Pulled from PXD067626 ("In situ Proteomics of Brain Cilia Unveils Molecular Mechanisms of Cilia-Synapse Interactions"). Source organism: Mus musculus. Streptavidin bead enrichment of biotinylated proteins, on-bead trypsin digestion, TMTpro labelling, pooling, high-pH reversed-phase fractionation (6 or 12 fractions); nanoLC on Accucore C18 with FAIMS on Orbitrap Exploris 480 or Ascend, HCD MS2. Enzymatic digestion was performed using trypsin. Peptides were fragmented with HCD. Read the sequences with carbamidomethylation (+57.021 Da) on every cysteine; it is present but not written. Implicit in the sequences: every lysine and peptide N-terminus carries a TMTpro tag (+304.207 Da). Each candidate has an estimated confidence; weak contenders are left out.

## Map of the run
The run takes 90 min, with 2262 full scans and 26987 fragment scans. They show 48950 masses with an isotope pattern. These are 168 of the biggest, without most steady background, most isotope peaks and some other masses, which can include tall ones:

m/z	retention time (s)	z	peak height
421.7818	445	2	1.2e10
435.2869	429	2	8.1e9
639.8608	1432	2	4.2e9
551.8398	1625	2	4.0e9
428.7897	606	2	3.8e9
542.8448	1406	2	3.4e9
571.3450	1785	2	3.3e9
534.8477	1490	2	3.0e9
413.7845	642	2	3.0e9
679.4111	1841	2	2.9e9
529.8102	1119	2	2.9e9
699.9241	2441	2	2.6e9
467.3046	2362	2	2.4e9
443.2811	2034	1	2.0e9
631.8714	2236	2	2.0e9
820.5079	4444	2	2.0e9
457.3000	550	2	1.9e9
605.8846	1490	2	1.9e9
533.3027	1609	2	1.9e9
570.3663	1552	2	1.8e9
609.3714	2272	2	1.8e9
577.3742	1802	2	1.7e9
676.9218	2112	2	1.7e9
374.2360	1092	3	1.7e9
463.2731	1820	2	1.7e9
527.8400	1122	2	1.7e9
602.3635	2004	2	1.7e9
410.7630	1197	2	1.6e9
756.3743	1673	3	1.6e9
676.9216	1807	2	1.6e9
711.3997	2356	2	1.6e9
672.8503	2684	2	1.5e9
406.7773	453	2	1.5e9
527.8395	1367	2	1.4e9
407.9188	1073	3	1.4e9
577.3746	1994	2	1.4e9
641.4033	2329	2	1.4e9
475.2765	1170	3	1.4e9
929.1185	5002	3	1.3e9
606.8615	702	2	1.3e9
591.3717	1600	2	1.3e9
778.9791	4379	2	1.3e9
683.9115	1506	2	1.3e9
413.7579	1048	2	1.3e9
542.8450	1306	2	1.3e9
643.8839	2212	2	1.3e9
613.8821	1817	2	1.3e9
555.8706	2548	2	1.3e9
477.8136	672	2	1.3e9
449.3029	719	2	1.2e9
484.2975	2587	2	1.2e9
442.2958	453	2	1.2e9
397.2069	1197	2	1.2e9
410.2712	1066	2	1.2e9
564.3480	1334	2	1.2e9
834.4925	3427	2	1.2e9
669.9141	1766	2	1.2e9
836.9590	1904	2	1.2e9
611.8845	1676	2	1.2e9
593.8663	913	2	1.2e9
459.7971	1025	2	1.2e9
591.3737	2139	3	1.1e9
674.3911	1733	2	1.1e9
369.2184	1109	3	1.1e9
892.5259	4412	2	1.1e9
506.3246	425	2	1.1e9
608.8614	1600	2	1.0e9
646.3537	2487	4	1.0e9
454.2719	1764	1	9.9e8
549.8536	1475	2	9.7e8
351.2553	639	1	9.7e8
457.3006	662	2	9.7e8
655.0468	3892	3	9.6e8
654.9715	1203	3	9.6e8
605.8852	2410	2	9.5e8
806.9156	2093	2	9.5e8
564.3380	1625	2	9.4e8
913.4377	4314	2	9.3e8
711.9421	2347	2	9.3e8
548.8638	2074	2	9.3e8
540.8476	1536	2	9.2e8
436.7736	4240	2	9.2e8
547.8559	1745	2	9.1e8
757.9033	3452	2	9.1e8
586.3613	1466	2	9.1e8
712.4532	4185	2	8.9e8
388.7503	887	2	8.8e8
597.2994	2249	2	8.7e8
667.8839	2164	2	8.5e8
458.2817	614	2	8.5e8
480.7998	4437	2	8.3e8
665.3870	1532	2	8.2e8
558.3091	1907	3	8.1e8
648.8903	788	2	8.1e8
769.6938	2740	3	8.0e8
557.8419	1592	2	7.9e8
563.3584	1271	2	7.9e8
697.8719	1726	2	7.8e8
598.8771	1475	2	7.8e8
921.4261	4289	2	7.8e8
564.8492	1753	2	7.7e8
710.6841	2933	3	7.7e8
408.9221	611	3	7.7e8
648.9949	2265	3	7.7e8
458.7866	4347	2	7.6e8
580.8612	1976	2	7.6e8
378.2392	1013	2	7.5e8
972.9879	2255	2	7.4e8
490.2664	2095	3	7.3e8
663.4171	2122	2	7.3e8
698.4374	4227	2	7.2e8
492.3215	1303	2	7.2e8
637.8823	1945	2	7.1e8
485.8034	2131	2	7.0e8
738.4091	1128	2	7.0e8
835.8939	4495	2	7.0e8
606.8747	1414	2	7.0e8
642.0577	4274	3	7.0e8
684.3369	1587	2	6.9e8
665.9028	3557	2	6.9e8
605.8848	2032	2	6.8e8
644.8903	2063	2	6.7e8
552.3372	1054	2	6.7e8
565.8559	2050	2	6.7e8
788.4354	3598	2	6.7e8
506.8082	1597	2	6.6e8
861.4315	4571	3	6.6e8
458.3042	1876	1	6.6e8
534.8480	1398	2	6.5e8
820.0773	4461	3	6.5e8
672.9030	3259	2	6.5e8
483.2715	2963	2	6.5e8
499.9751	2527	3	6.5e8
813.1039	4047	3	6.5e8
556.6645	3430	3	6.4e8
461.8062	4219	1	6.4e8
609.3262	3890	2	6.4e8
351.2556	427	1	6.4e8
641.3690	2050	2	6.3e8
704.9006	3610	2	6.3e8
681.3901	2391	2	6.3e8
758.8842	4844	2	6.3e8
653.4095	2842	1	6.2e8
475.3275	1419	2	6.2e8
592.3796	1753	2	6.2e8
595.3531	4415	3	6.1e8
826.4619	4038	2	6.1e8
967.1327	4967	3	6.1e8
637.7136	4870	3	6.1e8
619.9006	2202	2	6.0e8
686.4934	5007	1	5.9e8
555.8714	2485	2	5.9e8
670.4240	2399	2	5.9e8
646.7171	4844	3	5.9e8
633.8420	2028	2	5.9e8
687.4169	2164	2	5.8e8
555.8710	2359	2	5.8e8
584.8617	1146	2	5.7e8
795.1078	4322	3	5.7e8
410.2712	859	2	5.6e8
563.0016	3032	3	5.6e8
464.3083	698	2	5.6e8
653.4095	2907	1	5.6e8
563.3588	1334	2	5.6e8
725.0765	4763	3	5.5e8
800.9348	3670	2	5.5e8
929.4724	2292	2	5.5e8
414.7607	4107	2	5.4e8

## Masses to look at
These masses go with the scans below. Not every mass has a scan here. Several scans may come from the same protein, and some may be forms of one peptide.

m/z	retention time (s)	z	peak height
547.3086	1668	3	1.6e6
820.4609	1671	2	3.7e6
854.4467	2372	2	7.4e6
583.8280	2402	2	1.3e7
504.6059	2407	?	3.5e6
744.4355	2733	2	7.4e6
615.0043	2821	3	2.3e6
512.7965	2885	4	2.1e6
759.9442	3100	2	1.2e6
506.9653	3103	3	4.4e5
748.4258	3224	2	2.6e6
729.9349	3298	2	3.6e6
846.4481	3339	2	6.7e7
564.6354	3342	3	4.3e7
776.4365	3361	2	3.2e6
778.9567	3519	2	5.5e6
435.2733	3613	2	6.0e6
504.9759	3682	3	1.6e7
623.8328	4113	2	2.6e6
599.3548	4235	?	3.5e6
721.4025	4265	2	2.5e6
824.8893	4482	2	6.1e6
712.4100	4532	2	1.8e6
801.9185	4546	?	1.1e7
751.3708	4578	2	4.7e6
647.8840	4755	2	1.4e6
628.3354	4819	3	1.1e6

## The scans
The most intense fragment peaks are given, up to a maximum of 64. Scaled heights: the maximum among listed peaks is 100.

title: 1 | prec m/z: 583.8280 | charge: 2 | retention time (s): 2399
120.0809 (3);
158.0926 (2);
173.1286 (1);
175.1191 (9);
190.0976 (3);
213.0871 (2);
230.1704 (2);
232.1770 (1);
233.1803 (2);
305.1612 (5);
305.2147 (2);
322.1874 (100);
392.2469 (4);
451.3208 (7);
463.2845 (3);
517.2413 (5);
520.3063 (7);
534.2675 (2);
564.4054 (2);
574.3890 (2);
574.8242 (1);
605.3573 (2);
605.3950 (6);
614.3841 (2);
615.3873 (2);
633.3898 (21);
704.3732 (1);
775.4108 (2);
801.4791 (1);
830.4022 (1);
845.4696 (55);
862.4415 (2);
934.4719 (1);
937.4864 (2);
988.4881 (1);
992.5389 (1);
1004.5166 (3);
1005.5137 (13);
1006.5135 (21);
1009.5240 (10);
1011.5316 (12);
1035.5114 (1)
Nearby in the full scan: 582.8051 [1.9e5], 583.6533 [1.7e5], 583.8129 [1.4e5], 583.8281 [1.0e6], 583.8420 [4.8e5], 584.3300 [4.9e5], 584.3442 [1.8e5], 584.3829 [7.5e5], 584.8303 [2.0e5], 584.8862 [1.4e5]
Candidate: SAGIPDFR (very strong)
Source protein: NAD-dependent protein deacetylase sirtuin-2 (Sirt2, Q8VDQ8)
Assignments: 120.0809 is imm F | 158.0926 is y1-NH3 | 175.1191 is y1 | 213.0871 is int PD | 305.1612 is y2-NH3 | 305.2147 is whole tag | 322.1874 is y2 | 392.2469 is b1 | 463.2845 is b2 | 517.2413 is y4-NH3 | 520.3063 is b3 | 534.2675 is y4 | 574.8242 is precursor-H2O^2+ | 605.3950 is a4 | 633.3898 is b4 | 704.3732 is y6 | 775.4108 is y7 | 845.4696 is b6 | 992.5389 is b7

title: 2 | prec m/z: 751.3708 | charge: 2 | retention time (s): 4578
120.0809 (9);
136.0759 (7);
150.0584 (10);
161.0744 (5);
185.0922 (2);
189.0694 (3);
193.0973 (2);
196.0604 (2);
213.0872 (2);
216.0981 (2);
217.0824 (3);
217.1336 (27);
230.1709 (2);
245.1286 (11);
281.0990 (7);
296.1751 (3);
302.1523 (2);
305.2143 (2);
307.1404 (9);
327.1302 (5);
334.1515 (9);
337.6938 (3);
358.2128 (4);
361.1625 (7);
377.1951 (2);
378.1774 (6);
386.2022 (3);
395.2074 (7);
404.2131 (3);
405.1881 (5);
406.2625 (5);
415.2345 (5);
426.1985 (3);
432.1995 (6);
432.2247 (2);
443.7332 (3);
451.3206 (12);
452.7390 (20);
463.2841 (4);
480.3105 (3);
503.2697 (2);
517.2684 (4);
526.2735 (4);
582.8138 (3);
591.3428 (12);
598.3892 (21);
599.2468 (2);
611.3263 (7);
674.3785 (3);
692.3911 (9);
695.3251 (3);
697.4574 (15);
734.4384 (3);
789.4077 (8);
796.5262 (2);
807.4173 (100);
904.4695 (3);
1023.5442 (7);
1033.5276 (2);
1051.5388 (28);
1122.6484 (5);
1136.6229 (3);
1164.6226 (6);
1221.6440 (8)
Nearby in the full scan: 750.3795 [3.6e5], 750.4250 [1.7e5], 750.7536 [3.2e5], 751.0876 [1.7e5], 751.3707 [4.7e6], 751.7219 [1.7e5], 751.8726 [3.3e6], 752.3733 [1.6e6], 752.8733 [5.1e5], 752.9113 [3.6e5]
Candidate: TGQTDPFLGMM (very strong)
Source protein: NAD-dependent protein deacetylase sirtuin-2 (Sirt2, Q8VDQ8)
Assignments: 120.0809 is imm F | 150.0584 is y1 | 161.0744 is int GM-CO | 185.0922 is int DP-CO | 189.0694 is int GM | 213.0872 is int DP | 217.0824 is int TD | 217.1336 is int PF-CO | 245.1286 is int PF | 281.0990 is y2 | 302.1523 is int LGM | 305.2143 is whole tag | 358.2128 is int PFL | 406.2625 is b1 | 415.2345 is int PFLG | 463.2841 is b2 | 591.3428 is b3 | 674.3785 is b4-H2O | 692.3911 is b4 | 695.3251 is y6 | 789.4077 is b5-H2O | 807.4173 is b5 | 904.4695 is b6 | 1023.5442 is a7 | 1033.5276 is b7-H2O | 1051.5388 is b7 | 1136.6229 is a8 | 1164.6226 is b8 | 1221.6440 is b9

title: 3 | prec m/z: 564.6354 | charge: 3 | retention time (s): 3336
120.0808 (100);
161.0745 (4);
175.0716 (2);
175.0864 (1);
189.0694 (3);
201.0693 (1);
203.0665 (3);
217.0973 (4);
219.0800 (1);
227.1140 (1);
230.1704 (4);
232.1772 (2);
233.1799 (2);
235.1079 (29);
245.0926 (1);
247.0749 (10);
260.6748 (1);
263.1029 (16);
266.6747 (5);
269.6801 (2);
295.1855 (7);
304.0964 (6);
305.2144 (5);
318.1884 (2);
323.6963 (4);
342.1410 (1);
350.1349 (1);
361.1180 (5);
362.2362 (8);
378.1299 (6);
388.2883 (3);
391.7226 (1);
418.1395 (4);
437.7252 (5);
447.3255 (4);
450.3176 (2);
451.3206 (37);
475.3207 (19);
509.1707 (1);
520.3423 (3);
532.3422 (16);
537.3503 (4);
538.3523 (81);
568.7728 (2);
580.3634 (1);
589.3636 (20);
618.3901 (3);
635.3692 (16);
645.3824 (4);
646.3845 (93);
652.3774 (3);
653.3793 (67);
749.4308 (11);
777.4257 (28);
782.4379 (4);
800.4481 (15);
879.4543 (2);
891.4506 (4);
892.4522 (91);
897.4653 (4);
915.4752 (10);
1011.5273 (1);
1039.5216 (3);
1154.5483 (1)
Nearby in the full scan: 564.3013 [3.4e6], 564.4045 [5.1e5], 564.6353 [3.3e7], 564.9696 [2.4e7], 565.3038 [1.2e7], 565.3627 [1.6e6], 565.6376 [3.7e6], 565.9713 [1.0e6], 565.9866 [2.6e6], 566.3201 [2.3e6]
Candidate: GLGGGMDFDSK (very strong)
Source protein: NAD-dependent protein deacetylase sirtuin-2 (Sirt2, Q8VDQ8)
Assignments: 120.0808 is imm F | 161.0745 is int GM-CO | 175.0716 is int DS-CO | 189.0694 is int GM | 203.0665 is int DS | 219.0800 is int MD-CO | 235.1079 is int DF-CO | 247.0749 is int MD | 260.6748 is y2-H2O^2+ | 263.1029 is int DF | 269.6801 is y2^2+ | 304.0964 is int GMD | 305.2144 is whole tag | 318.1884 is y3-H2O^2+ | 350.1349 is int FDS | 361.1180 is int GGMD | 362.2362 is b1 | 378.1299 is int DFD | 391.7226 is y4-H2O^2+ | 447.3255 is a2 | 451.3206 is y1 | 475.3207 is b2 | 509.1707 is int MDFD | 520.3423 is y2-H2O | 532.3422 is b3 | 538.3523 is y2 | 589.3636 is b4 | 618.3901 is a5 | 635.3692 is y3-H2O | 646.3845 is b5 | 653.3793 is y3 | 749.4308 is a6 | 777.4257 is b6 | 782.4379 is y4-H2O | 800.4481 is y4 | 892.4522 is b7 | 897.4653 is y5-H2O | 915.4752 is y5 | 1011.5273 is a8 | 1039.5216 is b8 | 1154.5483 is b9

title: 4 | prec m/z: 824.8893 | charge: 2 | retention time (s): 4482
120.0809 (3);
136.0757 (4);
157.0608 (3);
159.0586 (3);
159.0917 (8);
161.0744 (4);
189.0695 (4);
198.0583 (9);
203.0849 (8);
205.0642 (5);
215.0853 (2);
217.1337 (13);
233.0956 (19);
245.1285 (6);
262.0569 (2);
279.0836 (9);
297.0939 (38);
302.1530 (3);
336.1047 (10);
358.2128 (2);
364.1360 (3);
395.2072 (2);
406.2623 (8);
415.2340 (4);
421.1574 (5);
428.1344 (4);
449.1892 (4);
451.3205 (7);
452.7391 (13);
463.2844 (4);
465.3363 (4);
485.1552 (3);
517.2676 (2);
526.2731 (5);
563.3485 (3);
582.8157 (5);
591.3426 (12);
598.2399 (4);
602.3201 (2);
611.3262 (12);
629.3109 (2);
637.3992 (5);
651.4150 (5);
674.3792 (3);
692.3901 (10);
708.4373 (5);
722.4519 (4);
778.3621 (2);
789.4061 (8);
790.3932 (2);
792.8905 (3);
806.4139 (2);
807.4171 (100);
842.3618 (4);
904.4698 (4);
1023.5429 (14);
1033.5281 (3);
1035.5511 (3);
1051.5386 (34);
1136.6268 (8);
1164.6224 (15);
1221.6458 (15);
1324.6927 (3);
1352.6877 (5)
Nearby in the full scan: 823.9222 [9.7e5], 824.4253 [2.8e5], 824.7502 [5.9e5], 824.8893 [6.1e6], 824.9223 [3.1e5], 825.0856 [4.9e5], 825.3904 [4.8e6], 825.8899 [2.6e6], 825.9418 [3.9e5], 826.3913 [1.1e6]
Compared with scan 2, the neutral mass is about 147.04 Da heavier. Recurring here: that scan's b2, b3, b4, b5, b6, b7, b8 and b9. Moved by the same mass: that scan's y1 to 297.0939 (y2 here), y2 to 428.1344 (y3 here), y6 to 842.3618 (y7 here).
Candidate: TGQTDPFLGMM[Oxidation]M (weak); TGQTDPFLGMMM[Oxidation] (very weak)
These differ only in where the modification sits.
Source protein: NAD-dependent protein deacetylase sirtuin-2 (Sirt2, Q8VDQ8)
Assignments for the first candidate: 120.0809 is imm F | 161.0744 is int GM-CO | 189.0695 is int GM | 217.1337 is int PF-CO | 233.0956 is y2-CH4SO | 245.1285 is int PF | 279.0836 is y2-H2O | 297.0939 is y2 | 302.1530 is int LGM | 336.1047 is int GMM[Oxidation] | 358.2128 is int PFL | 364.1360 is y3-CH4SO | 406.2623 is b1 | 415.2340 is int PFLG | 421.1574 is y4-CH4SO | 428.1344 is y3 | 449.1892 is int LGMM[Oxidation] | 463.2844 is b2 | 485.1552 is y4 | 563.3485 is a3 | 591.3426 is b3 | 598.2399 is y5 | 674.3792 is b4-H2O | 692.3901 is b4 | 778.3621 is y7-CH4SO | 789.4061 is b5-H2O | 790.3932 is b5-NH3 | 792.8905 is precursor-CH4SO^2+ | 807.4171 is b5 | 842.3618 is y7 | 904.4698 is b6 | 1023.5429 is a7 | 1033.5281 is b7-H2O | 1051.5386 is b7 | 1136.6268 is a8 | 1164.6224 is b8 | 1221.6458 is b9 | 1324.6927 is a10 | 1352.6877 is b10

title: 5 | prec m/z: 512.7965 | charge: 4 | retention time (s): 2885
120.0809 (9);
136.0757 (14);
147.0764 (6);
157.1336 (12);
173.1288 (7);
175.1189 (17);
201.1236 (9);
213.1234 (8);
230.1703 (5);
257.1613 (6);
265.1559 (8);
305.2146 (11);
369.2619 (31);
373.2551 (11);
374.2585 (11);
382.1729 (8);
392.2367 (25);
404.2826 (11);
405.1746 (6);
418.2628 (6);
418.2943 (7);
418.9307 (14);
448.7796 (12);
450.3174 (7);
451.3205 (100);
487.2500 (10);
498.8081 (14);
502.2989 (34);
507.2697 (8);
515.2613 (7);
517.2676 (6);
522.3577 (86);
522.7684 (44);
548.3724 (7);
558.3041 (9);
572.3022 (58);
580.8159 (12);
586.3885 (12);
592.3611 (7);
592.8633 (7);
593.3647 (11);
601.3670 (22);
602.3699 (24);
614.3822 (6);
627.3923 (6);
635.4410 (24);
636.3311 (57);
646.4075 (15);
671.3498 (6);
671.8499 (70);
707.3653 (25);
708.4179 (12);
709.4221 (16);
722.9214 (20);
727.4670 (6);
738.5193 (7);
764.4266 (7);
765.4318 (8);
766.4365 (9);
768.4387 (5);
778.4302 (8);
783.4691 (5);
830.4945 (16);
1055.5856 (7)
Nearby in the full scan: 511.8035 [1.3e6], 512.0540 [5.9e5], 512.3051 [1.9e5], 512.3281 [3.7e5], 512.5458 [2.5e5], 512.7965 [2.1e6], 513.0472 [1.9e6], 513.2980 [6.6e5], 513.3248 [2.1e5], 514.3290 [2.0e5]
Candidate: SDVHTEAVQAALAK (very strong)
Source protein: Disco interacting protein 2 homolog C (Dip2c, E9PWR4)
Assignments: 305.2146 is whole tag | 451.3205 is y1 | 487.2500 is b6^2+ | 507.2697 is b2 | 522.3577 is y2 | 522.7684 is b7^2+ | 572.3022 is b8^2+ | 635.4410 is y3 | 636.3311 is b9^2+ | 671.8499 is b10^2+ | 707.3653 is b11^2+

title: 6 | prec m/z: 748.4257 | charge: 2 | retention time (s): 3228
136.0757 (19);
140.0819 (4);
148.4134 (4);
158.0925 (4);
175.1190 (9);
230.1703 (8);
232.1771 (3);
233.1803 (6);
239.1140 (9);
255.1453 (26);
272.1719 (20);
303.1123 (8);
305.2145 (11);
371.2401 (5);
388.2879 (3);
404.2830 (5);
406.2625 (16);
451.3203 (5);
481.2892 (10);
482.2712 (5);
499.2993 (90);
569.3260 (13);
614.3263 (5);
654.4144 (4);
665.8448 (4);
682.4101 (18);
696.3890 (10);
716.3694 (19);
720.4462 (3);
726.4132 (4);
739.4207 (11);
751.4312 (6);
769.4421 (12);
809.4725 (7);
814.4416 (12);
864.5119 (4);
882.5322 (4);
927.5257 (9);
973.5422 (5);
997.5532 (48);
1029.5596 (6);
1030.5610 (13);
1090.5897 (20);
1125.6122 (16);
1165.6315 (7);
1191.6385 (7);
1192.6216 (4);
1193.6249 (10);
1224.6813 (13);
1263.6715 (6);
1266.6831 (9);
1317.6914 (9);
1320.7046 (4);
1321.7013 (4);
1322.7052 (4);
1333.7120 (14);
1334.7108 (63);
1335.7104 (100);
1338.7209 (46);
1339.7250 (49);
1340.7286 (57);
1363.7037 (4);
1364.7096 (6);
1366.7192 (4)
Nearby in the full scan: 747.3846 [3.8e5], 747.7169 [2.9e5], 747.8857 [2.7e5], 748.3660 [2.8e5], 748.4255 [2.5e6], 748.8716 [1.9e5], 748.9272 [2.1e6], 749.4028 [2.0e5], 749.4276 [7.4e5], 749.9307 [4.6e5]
Candidate: TYISIDQVPR (very strong)
Source protein: Secernin-1 (Scrn1, Q9CZC8)
Assignments: 136.0757 is imm Y | 158.0925 is y1-NH3 | 175.1190 is y1 | 255.1453 is y2-NH3 | 272.1719 is y2 | 305.2145 is whole tag | 371.2401 is y3 | 406.2625 is b1 | 481.2892 is y4-H2O | 482.2712 is y4-NH3 | 499.2993 is y4 | 569.3260 is b2 | 614.3263 is y5 | 654.4144 is a3 | 682.4101 is b3 | 739.4207 is precursor-H2O^2+ | 751.4312 is b4-H2O | 769.4421 is b4 | 814.4416 is y7 | 864.5119 is b5-H2O | 882.5322 is b5 | 927.5257 is y8 | 997.5532 is b6 | 1090.5897 is y9 | 1125.6122 is b7 | 1224.6813 is b8

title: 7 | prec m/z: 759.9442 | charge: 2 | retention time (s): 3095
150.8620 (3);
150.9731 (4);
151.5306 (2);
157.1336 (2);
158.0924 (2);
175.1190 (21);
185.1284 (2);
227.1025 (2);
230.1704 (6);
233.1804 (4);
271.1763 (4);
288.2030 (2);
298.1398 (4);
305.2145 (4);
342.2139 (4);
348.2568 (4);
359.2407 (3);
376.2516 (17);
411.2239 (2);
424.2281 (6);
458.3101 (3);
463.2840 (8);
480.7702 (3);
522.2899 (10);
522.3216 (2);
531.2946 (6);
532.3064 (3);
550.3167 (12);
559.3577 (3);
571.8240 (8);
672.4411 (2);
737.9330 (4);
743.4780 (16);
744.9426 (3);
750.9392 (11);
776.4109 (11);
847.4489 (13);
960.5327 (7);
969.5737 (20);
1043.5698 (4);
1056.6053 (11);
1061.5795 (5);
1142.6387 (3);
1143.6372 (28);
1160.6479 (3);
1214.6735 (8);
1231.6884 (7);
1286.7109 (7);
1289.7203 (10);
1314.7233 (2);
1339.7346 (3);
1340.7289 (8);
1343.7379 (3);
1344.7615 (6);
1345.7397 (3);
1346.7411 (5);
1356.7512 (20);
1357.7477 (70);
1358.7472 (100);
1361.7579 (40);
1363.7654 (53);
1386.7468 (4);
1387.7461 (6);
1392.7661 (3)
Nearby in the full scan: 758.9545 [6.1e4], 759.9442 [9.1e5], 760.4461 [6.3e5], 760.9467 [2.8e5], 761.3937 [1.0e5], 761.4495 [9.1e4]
Candidate: ASSPEALTVAIR (very strong)
Source protein: Disco interacting protein 2 homolog C (Dip2c, E9PWR4)
Assignments: 158.0924 is y1-NH3 | 175.1190 is y1 | 271.1763 is y2-NH3 | 288.2030 is y2 | 298.1398 is int PEA | 305.2145 is whole tag | 342.2139 is y3-NH3 | 348.2568 is a1 | 359.2407 is y3 | 376.2516 is b1 | 411.2239 is int PEAL | 458.3101 is y4 | 463.2840 is b2 | 522.3216 is a3 | 532.3064 is b3-H2O | 550.3167 is b3 | 559.3577 is y5 | 672.4411 is y6 | 743.4780 is y7 | 750.9392 is precursor-H2O^2+ | 776.4109 is b5 | 847.4489 is b6 | 960.5327 is b7 | 969.5737 is y9 | 1043.5698 is b8-H2O | 1056.6053 is y10 | 1061.5795 is b8 | 1142.6387 is b9-H2O | 1143.6372 is y11 | 1160.6479 is b9 | 1231.6884 is b10 | 1344.7615 is b11

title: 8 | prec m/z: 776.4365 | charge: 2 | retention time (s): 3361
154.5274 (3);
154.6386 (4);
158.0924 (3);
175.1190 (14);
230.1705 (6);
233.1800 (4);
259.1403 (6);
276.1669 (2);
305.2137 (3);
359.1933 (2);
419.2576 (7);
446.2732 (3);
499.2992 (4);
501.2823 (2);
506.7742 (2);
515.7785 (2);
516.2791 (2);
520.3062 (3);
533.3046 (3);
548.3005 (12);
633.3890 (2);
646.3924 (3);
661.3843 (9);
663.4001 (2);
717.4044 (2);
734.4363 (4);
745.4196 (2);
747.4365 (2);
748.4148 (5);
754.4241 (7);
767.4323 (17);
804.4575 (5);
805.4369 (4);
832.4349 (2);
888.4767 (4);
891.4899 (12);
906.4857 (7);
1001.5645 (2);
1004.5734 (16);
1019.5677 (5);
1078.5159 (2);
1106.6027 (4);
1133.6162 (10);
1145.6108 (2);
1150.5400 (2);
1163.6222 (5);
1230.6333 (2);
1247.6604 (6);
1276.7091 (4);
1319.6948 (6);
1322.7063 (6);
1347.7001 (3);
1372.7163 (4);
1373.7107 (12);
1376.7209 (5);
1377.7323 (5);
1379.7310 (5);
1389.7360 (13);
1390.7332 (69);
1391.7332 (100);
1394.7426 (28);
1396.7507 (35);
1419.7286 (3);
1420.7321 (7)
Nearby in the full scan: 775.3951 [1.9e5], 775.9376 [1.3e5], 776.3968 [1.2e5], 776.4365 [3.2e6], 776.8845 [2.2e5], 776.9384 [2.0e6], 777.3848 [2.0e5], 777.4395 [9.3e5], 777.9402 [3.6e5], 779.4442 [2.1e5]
Candidate: NELSGTLSGLTR (very strong)
Source protein: Threonine--tRNA ligase 2, cytoplasmic (Tars3, Q8BLY2)
Assignments: 158.0924 is y1-NH3 | 175.1190 is y1 | 259.1403 is y2-NH3 | 276.1669 is y2 | 305.2137 is whole tag | 359.1933 is int LSGT | 419.2576 is b1 | 446.2732 is y4 | 516.2791 is y5-NH3 | 520.3062 is a2 | 533.3046 is y5 | 548.3005 is b2 | 633.3890 is a3 | 646.3924 is y6 | 661.3843 is b3 | 747.4365 is y7 | 748.4148 is b4 | 767.4323 is precursor-H2O^2+ | 804.4575 is y8 | 805.4369 is b5 | 888.4767 is b6-H2O | 891.4899 is y9 | 906.4857 is b6 | 1001.5645 is b7-H2O | 1004.5734 is y10 | 1019.5677 is b7 | 1106.6027 is b8 | 1133.6162 is y11 | 1145.6108 is b9-H2O | 1163.6222 is b9 | 1276.7091 is b10

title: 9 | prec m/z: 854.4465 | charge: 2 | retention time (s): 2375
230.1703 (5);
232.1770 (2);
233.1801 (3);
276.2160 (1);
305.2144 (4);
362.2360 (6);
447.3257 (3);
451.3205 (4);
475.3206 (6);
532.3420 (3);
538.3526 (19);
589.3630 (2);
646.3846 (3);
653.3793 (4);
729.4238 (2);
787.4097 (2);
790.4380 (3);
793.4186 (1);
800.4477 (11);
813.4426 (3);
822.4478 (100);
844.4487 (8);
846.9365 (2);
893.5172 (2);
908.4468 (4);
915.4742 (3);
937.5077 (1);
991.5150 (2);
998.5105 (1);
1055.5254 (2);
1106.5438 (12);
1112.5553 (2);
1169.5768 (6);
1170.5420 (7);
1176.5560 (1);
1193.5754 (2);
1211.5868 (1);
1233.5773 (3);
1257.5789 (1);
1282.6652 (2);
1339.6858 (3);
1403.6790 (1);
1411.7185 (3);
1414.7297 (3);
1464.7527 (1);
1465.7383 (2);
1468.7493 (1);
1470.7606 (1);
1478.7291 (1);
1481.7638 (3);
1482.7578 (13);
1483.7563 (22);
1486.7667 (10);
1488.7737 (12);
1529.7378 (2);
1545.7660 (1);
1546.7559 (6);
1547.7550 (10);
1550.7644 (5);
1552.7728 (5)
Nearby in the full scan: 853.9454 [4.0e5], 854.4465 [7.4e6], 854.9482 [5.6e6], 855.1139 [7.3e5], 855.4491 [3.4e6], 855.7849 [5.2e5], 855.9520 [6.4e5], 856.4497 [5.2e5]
Relative to scan 3, the neutral mass is about 15.99 Da heavier. The peaks in common include scan 3's b3, b4, b5, y1, y2, y3, y4 and y5. Shifted by that mass: scan 3's b6 to 793.4186, b7 to 908.4468, b8 to 1055.5254, b9 to 1170.5420.
Candidate: GLGGGM[Oxidation]DFDSK (very strong)
Source protein: NAD-dependent protein deacetylase sirtuin-2 (Sirt2, Q8VDQ8)
Assignments: 305.2144 is whole tag | 362.2360 is b1 | 447.3257 is a2 | 451.3205 is y1 | 475.3206 is b2 | 532.3420 is b3 | 538.3526 is y2 | 589.3630 is b4 | 646.3846 is b5 | 653.3793 is y3 | 729.4238 is b6-CH4SO | 793.4186 is b6 | 800.4477 is y4 | 822.4478 is precursor-CH4SO^2+ | 844.4487 is b7-CH4SO | 908.4468 is b7 | 915.4742 is y5 | 991.5150 is b8-CH4SO | 998.5105 is y6-CH4SO | 1055.5254 is b8 | 1106.5438 is b9-CH4SO | 1112.5553 is y8-CH4SO | 1169.5768 is y9-CH4SO | 1170.5420 is b9 | 1176.5560 is y8 | 1193.5754 is b10-CH4SO | 1233.5773 is y9 | 1257.5789 is b10 | 1282.6652 is y10-CH4SO

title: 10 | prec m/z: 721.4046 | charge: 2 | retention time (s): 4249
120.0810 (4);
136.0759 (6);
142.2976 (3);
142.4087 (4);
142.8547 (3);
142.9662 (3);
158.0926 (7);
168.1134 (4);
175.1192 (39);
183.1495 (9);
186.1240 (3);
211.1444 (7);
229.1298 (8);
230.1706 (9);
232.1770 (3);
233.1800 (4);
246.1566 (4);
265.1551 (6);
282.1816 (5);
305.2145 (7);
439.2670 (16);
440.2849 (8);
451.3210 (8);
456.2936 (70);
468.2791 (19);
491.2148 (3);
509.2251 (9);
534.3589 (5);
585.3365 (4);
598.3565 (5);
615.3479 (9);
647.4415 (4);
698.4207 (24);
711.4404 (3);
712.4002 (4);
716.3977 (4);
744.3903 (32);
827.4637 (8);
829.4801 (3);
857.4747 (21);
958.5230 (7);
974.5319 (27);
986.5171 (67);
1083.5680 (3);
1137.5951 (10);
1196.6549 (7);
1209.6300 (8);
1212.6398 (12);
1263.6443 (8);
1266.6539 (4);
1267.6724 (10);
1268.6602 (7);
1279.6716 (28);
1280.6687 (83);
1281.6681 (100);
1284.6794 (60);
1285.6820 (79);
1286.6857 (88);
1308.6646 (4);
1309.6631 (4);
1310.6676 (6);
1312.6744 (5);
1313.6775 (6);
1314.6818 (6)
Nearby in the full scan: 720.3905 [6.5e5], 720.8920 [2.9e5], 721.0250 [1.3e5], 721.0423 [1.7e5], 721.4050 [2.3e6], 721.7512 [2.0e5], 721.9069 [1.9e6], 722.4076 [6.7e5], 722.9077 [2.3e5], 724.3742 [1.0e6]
Candidate: YFELEPLAR (very strong)
Source protein: ADP-ribosylation factor-like protein 15 (Arl15, Q8BGR6)
Assignments: 120.0810 is imm F | 136.0759 is imm Y | 158.0926 is y1-NH3 | 175.1192 is y1 | 229.1298 is y2-NH3 | 246.1566 is y2 | 282.1816 is int PLA | 305.2145 is whole tag | 439.2670 is y4-NH3 | 440.2849 is a1 | 456.2936 is y4 | 468.2791 is b1 | 585.3365 is y5 | 615.3479 is b2 | 698.4207 is y6 | 712.4002 is precursor-H2O^2+ | 716.3977 is a3 | 744.3903 is b3 | 827.4637 is y7 | 829.4801 is a4 | 857.4747 is b4 | 958.5230 is a5 | 974.5319 is y8 | 986.5171 is b5 | 1083.5680 is b6 | 1196.6549 is b7

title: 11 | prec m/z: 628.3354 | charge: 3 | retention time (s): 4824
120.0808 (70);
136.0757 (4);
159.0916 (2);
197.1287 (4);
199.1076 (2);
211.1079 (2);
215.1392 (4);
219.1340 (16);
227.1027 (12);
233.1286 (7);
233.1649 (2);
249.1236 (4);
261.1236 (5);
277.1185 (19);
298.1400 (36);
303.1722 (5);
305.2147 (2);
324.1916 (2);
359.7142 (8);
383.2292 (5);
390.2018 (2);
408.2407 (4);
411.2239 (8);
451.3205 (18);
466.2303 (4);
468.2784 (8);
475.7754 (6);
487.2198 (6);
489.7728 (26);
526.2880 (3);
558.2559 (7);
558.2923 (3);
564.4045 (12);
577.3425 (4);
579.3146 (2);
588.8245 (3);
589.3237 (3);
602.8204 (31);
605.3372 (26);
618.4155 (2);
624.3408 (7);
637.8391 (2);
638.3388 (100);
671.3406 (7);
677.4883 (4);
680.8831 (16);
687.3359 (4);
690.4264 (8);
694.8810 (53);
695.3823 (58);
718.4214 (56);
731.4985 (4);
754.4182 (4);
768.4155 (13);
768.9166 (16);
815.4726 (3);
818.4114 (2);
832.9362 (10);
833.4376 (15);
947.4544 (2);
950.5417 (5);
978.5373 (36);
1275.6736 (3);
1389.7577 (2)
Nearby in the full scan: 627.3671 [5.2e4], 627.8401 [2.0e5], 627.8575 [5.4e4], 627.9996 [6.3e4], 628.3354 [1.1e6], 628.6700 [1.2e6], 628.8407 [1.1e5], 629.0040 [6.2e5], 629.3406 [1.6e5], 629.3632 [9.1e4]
Candidate: YHLPYPEAIFEIS (very strong)
Source protein: NAD-dependent protein deacetylase sirtuin-2 (Sirt2, Q8VDQ8)
Assignments: 120.0808 is imm F | 136.0757 is imm Y | 199.1076 is int PE-CO | 219.1340 is y2 | 227.1027 is int PE | 233.1286 is int PY-CO | 249.1236 is int FE-CO | 261.1236 is int PY | 277.1185 is int FE | 298.1400 is int PEA | 303.1722 is b2^2+ | 305.2147 is whole tag | 359.7142 is b3^2+ | 390.2018 is int IFE | 408.2407 is b4^2+ | 411.2239 is int PEAI | 468.2784 is b1 | 487.2198 is int PYPE | 489.7728 is b5^2+ | 558.2559 is int PYPEA | 558.2923 is int PEAIF | 577.3425 is a2 | 602.8204 is b7^2+ | 605.3372 is b2 | 638.3388 is b8^2+ | 671.3406 is int PYPEAI | 687.3359 is int PEAIFE | 690.4264 is a3 | 694.8810 is b9^2+ | 695.3823 is b9^2+ isotope | 718.4214 is b3 | 768.4155 is b10^2+ | 768.9166 is b10^2+ isotope | 815.4726 is b4 | 832.9362 is b11^2+ | 833.4376 is b11^2+ isotope | 950.5417 is a5 | 978.5373 is b5 | 1275.6736 is b8

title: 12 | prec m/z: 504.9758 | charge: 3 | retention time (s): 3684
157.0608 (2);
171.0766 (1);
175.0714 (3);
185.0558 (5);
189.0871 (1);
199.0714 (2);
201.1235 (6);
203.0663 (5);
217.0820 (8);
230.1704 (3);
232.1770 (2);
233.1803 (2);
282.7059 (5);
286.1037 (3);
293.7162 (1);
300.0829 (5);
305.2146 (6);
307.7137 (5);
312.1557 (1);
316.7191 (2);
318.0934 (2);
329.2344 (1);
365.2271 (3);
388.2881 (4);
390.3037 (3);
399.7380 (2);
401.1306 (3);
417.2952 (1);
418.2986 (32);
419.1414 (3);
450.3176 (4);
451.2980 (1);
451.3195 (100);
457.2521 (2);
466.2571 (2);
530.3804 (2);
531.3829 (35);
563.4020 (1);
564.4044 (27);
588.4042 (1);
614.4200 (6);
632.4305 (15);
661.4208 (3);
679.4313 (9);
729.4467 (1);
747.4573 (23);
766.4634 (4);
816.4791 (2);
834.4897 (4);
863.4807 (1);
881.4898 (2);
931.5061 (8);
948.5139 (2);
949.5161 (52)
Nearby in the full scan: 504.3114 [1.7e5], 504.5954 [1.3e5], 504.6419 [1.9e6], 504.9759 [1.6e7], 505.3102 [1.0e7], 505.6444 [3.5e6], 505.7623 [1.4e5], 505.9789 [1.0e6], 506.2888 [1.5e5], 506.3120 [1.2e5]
Candidate: LLTDSDLK (very strong)
Source protein: Protein PALS2 (Pals2, Q9JLB0)
Assignments: 175.0714 is int DS-CO | 185.0558 is int DS-H2O | 189.0871 is int TD-CO | 199.0714 is int TD-H2O | 203.0663 is int DS | 217.0820 is int TD | 282.7059 is y2^2+ | 300.0829 is int DSD-H2O | 305.2146 is whole tag | 318.0934 is int DSD | 390.3037 is a1 | 418.2986 is b1 | 419.1414 is int TDSD | 451.3195 is y1 | 531.3829 is b2 | 564.4044 is y2 | 614.4200 is b3-H2O | 632.4305 is b3 | 661.4208 is y3-H2O | 679.4313 is y3 | 729.4467 is b4-H2O | 747.4573 is b4 | 766.4634 is y4 | 816.4791 is b5-H2O | 834.4897 is b5 | 863.4807 is y5-H2O | 881.4898 is y5 | 931.5061 is b6-H2O | 949.5161 is b6

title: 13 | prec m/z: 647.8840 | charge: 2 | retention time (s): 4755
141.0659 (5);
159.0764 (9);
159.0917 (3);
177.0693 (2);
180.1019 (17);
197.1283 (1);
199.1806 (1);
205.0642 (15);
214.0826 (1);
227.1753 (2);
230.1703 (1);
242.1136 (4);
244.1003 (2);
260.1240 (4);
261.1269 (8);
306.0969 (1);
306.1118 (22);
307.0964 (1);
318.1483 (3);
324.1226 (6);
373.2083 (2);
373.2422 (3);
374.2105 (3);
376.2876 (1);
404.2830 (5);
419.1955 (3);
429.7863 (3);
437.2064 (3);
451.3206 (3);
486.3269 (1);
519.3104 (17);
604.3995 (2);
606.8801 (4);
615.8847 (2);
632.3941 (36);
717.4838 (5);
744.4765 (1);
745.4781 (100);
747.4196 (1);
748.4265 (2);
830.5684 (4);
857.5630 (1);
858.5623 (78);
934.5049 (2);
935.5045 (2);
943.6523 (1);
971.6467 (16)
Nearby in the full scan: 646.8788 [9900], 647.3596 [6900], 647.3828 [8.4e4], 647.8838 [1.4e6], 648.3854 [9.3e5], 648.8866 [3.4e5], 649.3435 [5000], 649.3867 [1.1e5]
Candidate: VDLLIIM[Oxidation]GT (very strong)
Source protein: NAD-dependent protein deacetylase sirtuin-2 (Sirt2, Q8VDQ8)
Assignments: 159.0764 is y2-H2O | 177.0693 is int M[Oxidation]G-CO | 199.1806 is int LL-CO | 205.0642 is int M[Oxidation]G | 227.1753 is int LL | 260.1240 is y3-CH4SO | 261.1269 is int IM[Oxidation] | 306.1118 is y3-H2O | 318.1483 is int IM[Oxidation]G | 324.1226 is y3 | 373.2083 is y4-CH4SO | 374.2105 is int IIM[Oxidation] | 376.2876 is a1 | 404.2830 is b1 | 419.1955 is y4-H2O | 437.2064 is y4 | 519.3104 is b2 | 604.3995 is a3 | 615.8847 is precursor-CH4SO^2+ | 632.3941 is b3 | 717.4838 is a4 | 745.4781 is b4 | 830.5684 is a5 | 858.5623 is b5 | 943.6523 is a6 | 971.6467 is b6

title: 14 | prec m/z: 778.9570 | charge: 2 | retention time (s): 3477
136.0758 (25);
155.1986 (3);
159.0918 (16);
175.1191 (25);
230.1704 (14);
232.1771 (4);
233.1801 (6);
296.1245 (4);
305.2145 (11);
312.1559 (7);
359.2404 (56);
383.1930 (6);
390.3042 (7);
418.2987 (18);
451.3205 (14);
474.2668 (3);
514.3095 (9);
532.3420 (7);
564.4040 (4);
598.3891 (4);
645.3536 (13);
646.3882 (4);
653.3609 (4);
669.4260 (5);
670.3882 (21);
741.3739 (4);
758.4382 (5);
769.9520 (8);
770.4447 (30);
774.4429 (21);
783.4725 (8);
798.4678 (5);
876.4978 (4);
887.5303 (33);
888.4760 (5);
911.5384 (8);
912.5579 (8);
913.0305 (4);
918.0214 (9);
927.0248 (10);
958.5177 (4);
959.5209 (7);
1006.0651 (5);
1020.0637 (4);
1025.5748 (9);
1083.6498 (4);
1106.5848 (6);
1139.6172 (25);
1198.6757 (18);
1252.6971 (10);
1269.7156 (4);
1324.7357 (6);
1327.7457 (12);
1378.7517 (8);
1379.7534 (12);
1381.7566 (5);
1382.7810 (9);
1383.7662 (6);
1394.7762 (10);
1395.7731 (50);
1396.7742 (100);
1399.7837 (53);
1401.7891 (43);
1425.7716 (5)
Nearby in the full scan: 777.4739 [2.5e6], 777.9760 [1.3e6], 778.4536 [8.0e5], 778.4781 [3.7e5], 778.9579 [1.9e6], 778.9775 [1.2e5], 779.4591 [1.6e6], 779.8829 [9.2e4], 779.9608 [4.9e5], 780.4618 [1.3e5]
Candidate: LNNQLPVDAIR (very strong)
Source protein: Protein PALS2 (Pals2, Q9JLB0)
Assignments: 175.1191 is y1 | 305.2145 is whole tag | 312.1559 is int PVD | 359.2404 is y3 | 383.1930 is int PVDA | 390.3042 is a1 | 418.2987 is b1 | 474.2668 is y4 | 532.3420 is b2 | 646.3882 is b3 | 653.3609 is y6-NH3 | 670.3882 is y6 | 769.9520 is precursor-H2O^2+ | 770.4447 is precursor-NH3^2+ | 774.4429 is b4 | 783.4725 is y7 | 887.5303 is b5 | 911.5384 is y8 | 1025.5748 is y9 | 1083.6498 is b7 | 1139.6172 is y10 | 1198.6757 is b8 | 1252.6971 is b9-NH3 | 1269.7156 is b9

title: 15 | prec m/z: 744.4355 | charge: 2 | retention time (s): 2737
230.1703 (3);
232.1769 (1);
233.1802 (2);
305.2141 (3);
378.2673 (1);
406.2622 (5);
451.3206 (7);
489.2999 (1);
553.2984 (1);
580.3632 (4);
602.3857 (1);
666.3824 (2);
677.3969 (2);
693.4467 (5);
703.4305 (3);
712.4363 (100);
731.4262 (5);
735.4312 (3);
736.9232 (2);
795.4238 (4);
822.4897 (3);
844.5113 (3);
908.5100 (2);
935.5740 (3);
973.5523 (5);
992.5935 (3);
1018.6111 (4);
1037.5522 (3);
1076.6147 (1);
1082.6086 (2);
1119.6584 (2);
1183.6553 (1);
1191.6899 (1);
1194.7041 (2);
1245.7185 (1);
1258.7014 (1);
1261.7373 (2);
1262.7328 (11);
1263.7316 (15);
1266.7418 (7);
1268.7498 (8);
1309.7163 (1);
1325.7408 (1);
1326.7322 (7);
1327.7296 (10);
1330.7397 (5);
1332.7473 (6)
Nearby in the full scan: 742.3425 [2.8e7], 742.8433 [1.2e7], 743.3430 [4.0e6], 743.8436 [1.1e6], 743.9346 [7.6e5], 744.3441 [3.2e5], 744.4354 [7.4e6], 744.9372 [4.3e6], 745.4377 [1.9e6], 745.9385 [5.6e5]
Candidate: TM[Oxidation]LELEK (very strong)
Source protein: Secernin-1 (Scrn1, Q9CZC8)
Assignments: 305.2141 is whole tag | 378.2673 is a1 | 406.2622 is b1 | 451.3206 is y1 | 489.2999 is b2-CH4SO | 553.2984 is b2 | 580.3632 is y2 | 602.3857 is b3-CH4SO | 666.3824 is b3 | 693.4467 is y3 | 712.4363 is precursor-CH4SO^2+ | 731.4262 is b4-CH4SO | 735.4312 is precursor-H2O^2+ | 795.4238 is b4 | 822.4897 is y4 | 844.5113 is b5-CH4SO | 908.5100 is b5 | 935.5740 is y5 | 973.5523 is b6-CH4SO | 1018.6111 is y6-CH4SO | 1037.5522 is b6 | 1082.6086 is y6

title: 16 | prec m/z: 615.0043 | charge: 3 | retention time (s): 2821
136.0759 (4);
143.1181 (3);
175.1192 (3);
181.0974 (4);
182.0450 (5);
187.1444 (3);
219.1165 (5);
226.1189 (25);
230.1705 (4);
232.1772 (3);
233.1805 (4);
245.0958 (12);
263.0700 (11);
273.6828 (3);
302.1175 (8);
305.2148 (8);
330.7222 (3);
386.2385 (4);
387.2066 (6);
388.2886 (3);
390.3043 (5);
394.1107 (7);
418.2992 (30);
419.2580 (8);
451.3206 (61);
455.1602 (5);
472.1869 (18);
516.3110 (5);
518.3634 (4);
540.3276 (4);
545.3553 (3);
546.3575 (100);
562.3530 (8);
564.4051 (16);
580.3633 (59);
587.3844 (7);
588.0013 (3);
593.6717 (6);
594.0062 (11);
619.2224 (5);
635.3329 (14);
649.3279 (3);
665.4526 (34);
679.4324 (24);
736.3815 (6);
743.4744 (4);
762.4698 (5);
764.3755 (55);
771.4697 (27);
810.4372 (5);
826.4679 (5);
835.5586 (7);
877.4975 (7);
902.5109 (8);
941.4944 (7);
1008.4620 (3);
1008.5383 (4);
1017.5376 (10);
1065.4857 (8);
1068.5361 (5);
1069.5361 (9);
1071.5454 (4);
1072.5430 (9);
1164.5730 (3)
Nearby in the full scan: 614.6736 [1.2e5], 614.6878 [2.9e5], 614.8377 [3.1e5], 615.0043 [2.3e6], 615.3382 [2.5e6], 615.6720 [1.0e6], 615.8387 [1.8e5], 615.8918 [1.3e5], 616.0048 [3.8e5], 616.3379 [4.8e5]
Candidate: IQPQMDM[Oxidation]VEK (very strong)
Source protein: Ketosamine-3-kinase (Fn3krp, Q8K274)
Assignments: 226.1189 is int QP | 263.0700 is int DM[Oxidation] | 305.2148 is whole tag | 390.3043 is a1 | 394.1107 is int MDM[Oxidation] | 418.2992 is b1 | 451.3206 is y1 | 472.1869 is int PQMD | 518.3634 is a2 | 546.3575 is b2 | 562.3530 is y2-H2O | 580.3633 is y2 | 593.6717 is precursor-CH4SO^3+ | 594.0062 is precursor-CH4SO^3+ isotope | 619.2224 is int PQMDM[Oxidation] | 649.3279 is y8^2+ | 679.4324 is y3 | 743.4744 is a4 | 762.4698 is y4-CH4SO | 771.4697 is b4 | 826.4679 is y4 | 877.4975 is y5-CH4SO | 902.5109 is b5 | 941.4944 is y5 | 1008.5383 is y6-CH4SO | 1017.5376 is b6 | 1072.5430 is y6 | 1164.5730 is b7

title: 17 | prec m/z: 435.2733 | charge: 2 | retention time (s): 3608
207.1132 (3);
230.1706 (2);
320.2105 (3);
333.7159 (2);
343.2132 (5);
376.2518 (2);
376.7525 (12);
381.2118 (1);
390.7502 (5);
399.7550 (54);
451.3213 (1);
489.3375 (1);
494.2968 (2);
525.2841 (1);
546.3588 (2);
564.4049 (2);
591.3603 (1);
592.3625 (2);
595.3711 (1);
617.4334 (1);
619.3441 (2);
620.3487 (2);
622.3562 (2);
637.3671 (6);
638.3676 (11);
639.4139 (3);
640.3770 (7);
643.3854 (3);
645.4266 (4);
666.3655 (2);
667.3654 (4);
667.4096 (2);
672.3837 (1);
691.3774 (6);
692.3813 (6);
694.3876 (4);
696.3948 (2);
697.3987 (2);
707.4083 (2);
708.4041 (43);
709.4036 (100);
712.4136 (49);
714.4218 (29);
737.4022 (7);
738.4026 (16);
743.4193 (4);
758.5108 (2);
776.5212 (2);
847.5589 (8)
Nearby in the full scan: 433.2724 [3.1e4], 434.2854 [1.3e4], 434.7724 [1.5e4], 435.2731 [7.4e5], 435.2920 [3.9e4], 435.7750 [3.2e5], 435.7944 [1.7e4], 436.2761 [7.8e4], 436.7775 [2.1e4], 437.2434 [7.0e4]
Candidate: none found

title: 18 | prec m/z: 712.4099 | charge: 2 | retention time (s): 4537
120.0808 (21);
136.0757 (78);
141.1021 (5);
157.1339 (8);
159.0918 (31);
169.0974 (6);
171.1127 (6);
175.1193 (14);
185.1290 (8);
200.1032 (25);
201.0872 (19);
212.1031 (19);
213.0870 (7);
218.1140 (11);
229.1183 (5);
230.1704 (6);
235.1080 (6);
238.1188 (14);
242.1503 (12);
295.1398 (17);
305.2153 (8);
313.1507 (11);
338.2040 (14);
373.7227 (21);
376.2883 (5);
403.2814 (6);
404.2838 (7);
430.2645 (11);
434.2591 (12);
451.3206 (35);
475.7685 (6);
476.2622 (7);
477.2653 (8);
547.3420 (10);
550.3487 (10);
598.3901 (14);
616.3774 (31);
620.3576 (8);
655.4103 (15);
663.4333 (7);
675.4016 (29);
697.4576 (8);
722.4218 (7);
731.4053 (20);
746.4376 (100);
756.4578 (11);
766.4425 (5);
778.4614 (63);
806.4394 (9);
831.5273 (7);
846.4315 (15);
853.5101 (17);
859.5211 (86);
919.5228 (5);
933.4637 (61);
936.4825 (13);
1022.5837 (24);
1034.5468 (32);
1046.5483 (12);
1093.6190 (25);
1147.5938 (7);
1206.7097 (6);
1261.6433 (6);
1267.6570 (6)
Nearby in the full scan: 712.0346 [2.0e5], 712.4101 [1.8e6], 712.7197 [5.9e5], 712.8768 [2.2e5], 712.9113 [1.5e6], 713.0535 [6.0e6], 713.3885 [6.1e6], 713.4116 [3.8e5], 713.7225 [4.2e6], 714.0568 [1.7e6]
Candidate: ELQALYALQA (very strong)
Source protein: Eukaryotic translation initiation factor 4 gamma 1 (Eif4g1, Q6NZJ6) (or a close relative)
Assignments: 136.0757 is imm Y | 200.1032 is y2-H2O | 201.0872 is y2-NH3 | 218.1140 is y2 | 305.2153 is whole tag | 434.2591 is b1 | 547.3420 is b2 | 675.4016 is b3 | 746.4376 is b4 | 831.5273 is a5 | 859.5211 is b5 | 1022.5837 is b6 | 1093.6190 is b7 | 1206.7097 is b8

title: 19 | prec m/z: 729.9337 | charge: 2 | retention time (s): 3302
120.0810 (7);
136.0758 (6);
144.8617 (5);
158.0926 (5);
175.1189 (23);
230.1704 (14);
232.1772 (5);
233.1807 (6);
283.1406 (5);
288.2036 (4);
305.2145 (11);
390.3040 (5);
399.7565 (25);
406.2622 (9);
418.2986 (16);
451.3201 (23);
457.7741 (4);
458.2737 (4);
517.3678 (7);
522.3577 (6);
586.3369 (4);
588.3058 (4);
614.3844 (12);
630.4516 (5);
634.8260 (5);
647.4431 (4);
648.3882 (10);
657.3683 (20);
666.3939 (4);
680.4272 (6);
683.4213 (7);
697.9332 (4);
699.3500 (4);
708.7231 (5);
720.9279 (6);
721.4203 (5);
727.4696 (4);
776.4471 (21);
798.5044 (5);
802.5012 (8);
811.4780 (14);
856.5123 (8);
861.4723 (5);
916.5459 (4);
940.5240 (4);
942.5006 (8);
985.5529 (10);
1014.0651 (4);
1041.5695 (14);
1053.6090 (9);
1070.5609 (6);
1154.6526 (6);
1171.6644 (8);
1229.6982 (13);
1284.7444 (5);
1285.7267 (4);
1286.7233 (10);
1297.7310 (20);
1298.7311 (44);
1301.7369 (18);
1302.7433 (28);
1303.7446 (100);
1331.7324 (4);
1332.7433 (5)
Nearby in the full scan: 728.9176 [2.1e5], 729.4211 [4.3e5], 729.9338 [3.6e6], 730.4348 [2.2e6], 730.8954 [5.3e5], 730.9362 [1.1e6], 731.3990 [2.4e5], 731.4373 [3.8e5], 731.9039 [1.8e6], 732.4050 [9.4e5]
Candidate: TLEQPANLLR (very strong)
Source protein: Eukaryotic translation initiation factor 4 gamma 1 (Eif4g1, Q6NZJ6)
Assignments: 158.0926 is y1-NH3 | 175.1189 is y1 | 283.1406 is int PAN | 288.2036 is y2 | 305.2145 is whole tag | 406.2622 is b1 | 648.3882 is b3 | 666.3939 is y6-NH3 | 683.4213 is y6 | 720.9279 is precursor-H2O^2+ | 721.4203 is precursor-NH3^2+ | 776.4471 is b4 | 811.4780 is y7 | 940.5240 is y8 | 1053.6090 is y9 | 1171.6644 is b8 | 1284.7444 is b9

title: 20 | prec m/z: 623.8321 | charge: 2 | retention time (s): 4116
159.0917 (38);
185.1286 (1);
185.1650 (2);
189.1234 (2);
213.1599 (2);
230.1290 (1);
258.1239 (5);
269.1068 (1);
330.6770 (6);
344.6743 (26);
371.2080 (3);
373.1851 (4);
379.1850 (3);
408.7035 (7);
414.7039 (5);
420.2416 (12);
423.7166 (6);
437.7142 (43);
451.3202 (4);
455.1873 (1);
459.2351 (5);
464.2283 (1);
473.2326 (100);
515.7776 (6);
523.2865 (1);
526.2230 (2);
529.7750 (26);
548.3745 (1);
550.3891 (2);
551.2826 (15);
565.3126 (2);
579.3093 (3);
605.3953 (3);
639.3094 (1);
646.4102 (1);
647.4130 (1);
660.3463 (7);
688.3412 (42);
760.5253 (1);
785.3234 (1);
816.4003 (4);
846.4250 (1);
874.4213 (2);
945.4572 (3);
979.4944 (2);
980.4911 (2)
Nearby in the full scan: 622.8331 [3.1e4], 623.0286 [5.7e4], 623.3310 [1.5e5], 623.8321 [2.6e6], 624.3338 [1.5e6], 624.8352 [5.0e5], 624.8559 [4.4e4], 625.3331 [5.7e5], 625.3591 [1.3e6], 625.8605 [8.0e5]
Candidate: DMHWALVA (very strong)
Source protein: Disco interacting protein 2 homolog C (Dip2c, E9PWR4)
Assignments: 159.0917 is imm W | 185.1286 is int AL | 185.1650 is int LV-CO | 189.1234 is y2 | 213.1599 is int LV | 230.1290 is int WA-CO | 258.1239 is int WA | 269.1068 is int MH | 371.2080 is int WAL | 420.2416 is b1 | 437.7142 is b4^2+ | 455.1873 is int MHW | 464.2283 is b5-H2O^2+ | 473.2326 is b5^2+ | 523.2865 is a2 | 526.2230 is int MHWA | 529.7750 is b6^2+ | 551.2826 is b2 | 579.3093 is b7^2+ | 660.3463 is a3 | 688.3412 is b3 | 846.4250 is a4 | 874.4213 is b4 | 945.4572 is b5

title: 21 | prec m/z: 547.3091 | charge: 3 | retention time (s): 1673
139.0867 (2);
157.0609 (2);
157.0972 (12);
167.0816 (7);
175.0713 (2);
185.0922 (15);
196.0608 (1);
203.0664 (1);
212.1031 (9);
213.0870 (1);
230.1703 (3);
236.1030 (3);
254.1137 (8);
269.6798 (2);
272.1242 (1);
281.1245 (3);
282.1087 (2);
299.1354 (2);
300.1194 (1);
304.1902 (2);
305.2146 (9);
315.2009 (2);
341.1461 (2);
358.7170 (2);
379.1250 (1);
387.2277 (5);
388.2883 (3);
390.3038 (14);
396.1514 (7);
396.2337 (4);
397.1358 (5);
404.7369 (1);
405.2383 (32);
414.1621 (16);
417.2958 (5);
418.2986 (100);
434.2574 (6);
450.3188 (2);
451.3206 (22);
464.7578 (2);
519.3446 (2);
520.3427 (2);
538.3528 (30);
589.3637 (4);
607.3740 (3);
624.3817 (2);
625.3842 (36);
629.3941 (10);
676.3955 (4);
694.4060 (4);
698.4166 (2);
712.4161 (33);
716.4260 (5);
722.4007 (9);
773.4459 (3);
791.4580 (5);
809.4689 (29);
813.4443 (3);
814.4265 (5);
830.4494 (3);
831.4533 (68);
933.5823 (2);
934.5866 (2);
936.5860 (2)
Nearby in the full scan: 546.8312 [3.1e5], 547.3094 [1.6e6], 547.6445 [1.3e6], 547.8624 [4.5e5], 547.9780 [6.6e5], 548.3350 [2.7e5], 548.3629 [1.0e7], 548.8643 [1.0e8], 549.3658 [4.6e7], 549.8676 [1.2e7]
Candidate: IPNSDPSSSK (very strong)
Source protein: Squalene synthase (Fdft1, P53798)
Assignments: 157.0609 is int SS-H2O | 157.0972 is int PS-CO | 167.0816 is int PS-H2O | 175.0713 is int SS | 185.0922 is int PS | 203.0664 is int SD | 212.1031 is int PN | 213.0870 is int DP | 254.1137 is int PSS-H2O | 269.6798 is y2^2+ | 272.1242 is int PSS | 281.1245 is int PNS-H2O | 282.1087 is int SDP-H2O | 299.1354 is int PNS | 300.1194 is int SDP | 304.1902 is y3-H2O^2+ | 305.2146 is whole tag | 390.3038 is a1 | 396.2337 is y5-H2O^2+ | 405.2383 is y5^2+ | 414.1621 is int PNSD | 418.2986 is b1 | 451.3206 is y1 | 520.3427 is y2-H2O | 538.3528 is y2 | 607.3740 is y3-H2O | 625.3842 is y3 | 629.3941 is b3 | 694.4060 is y4-H2O | 698.4166 is b4-H2O | 712.4161 is y4 | 716.4260 is b4 | 791.4580 is y5-H2O | 809.4689 is y5 | 813.4443 is b5-H2O | 814.4265 is b5-NH3 | 831.4533 is b5

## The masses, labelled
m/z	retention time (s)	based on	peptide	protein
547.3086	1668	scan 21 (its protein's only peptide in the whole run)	IPNSDPSSSK	Fdft1 (rests on one peptide)
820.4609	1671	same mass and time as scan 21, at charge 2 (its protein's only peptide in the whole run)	IPNSDPSSSK	Fdft1 (rests on one peptide)
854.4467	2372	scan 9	GLGGGM[Oxidation]DFDSK	Sirt2
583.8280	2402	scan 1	SAGIPDFR	Sirt2
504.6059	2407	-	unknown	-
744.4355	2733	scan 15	TM[Oxidation]LELEK	Scrn1
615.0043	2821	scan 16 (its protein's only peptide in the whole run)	IQPQMDM[Oxidation]VEK	Fn3krp (rests on one peptide)
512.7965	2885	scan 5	SDVHTEAVQAALAK	Dip2c
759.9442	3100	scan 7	ASSPEALTVAIR	Dip2c
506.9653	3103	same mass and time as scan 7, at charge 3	ASSPEALTVAIR	Dip2c
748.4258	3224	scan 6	TYISIDQVPR	Scrn1
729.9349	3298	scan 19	TLEQPANLLR	Eif4g1
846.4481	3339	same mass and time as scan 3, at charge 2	GLGGGMDFDSK	Sirt2
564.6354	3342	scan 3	GLGGGMDFDSK	Sirt2
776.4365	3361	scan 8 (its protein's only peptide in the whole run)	NELSGTLSGLTR	Tars3 (rests on one peptide)
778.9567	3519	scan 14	LNNQLPVDAIR	Pals2
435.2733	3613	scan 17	unknown	-
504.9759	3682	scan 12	LLTDSDLK	Pals2
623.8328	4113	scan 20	DMHWALVA	Dip2c
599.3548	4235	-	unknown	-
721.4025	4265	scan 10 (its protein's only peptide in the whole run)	YFELEPLAR	Arl15 (rests on one peptide)
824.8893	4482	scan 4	TGQTDPFLGMM[Oxidation]M (site uncertain)	Sirt2
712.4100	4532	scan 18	ELQALYALQA	Eif4g1 (or a close relative)
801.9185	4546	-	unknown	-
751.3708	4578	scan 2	TGQTDPFLGMM	Sirt2
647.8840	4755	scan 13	VDLLIIM[Oxidation]GT	Sirt2
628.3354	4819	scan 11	YHLPYPEAIFEIS	Sirt2

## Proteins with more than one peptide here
- Scans 1, 2, 3, 4, 9, 11 and 13: 6 peptides of NAD-dependent protein deacetylase sirtuin-2 (Sirt2, Q8VDQ8). These scans cover residues 90-97, 110-122, 254-262 and 290-312 of its 389 residues.
- Scans 5, 7 and 20: 3 peptides of Disco interacting protein 2 homolog C (Dip2c, E9PWR4). These scans cover residues 89-102, 595-602 and 652-663 of its 1557 residues.
- Scans 6 and 15: 2 peptides of Secernin-1 (Scrn1, Q9CZC8). These scans cover residues 55-64 and 371-377 of its 414 residues.
- Scans 12 and 14: 2 peptides of Protein PALS2 (Pals2, Q9JLB0). These scans cover residues 118-128 and 493-500 of its 553 residues.
- Scans 18 and 19: 2 peptides of Eukaryotic translation initiation factor 4 gamma 1 (Eif4g1, Q6NZJ6). These scans cover residues 1521-1530 and 1534-1543 of its 1600 residues. 1 of the peptides could also come from a close relative.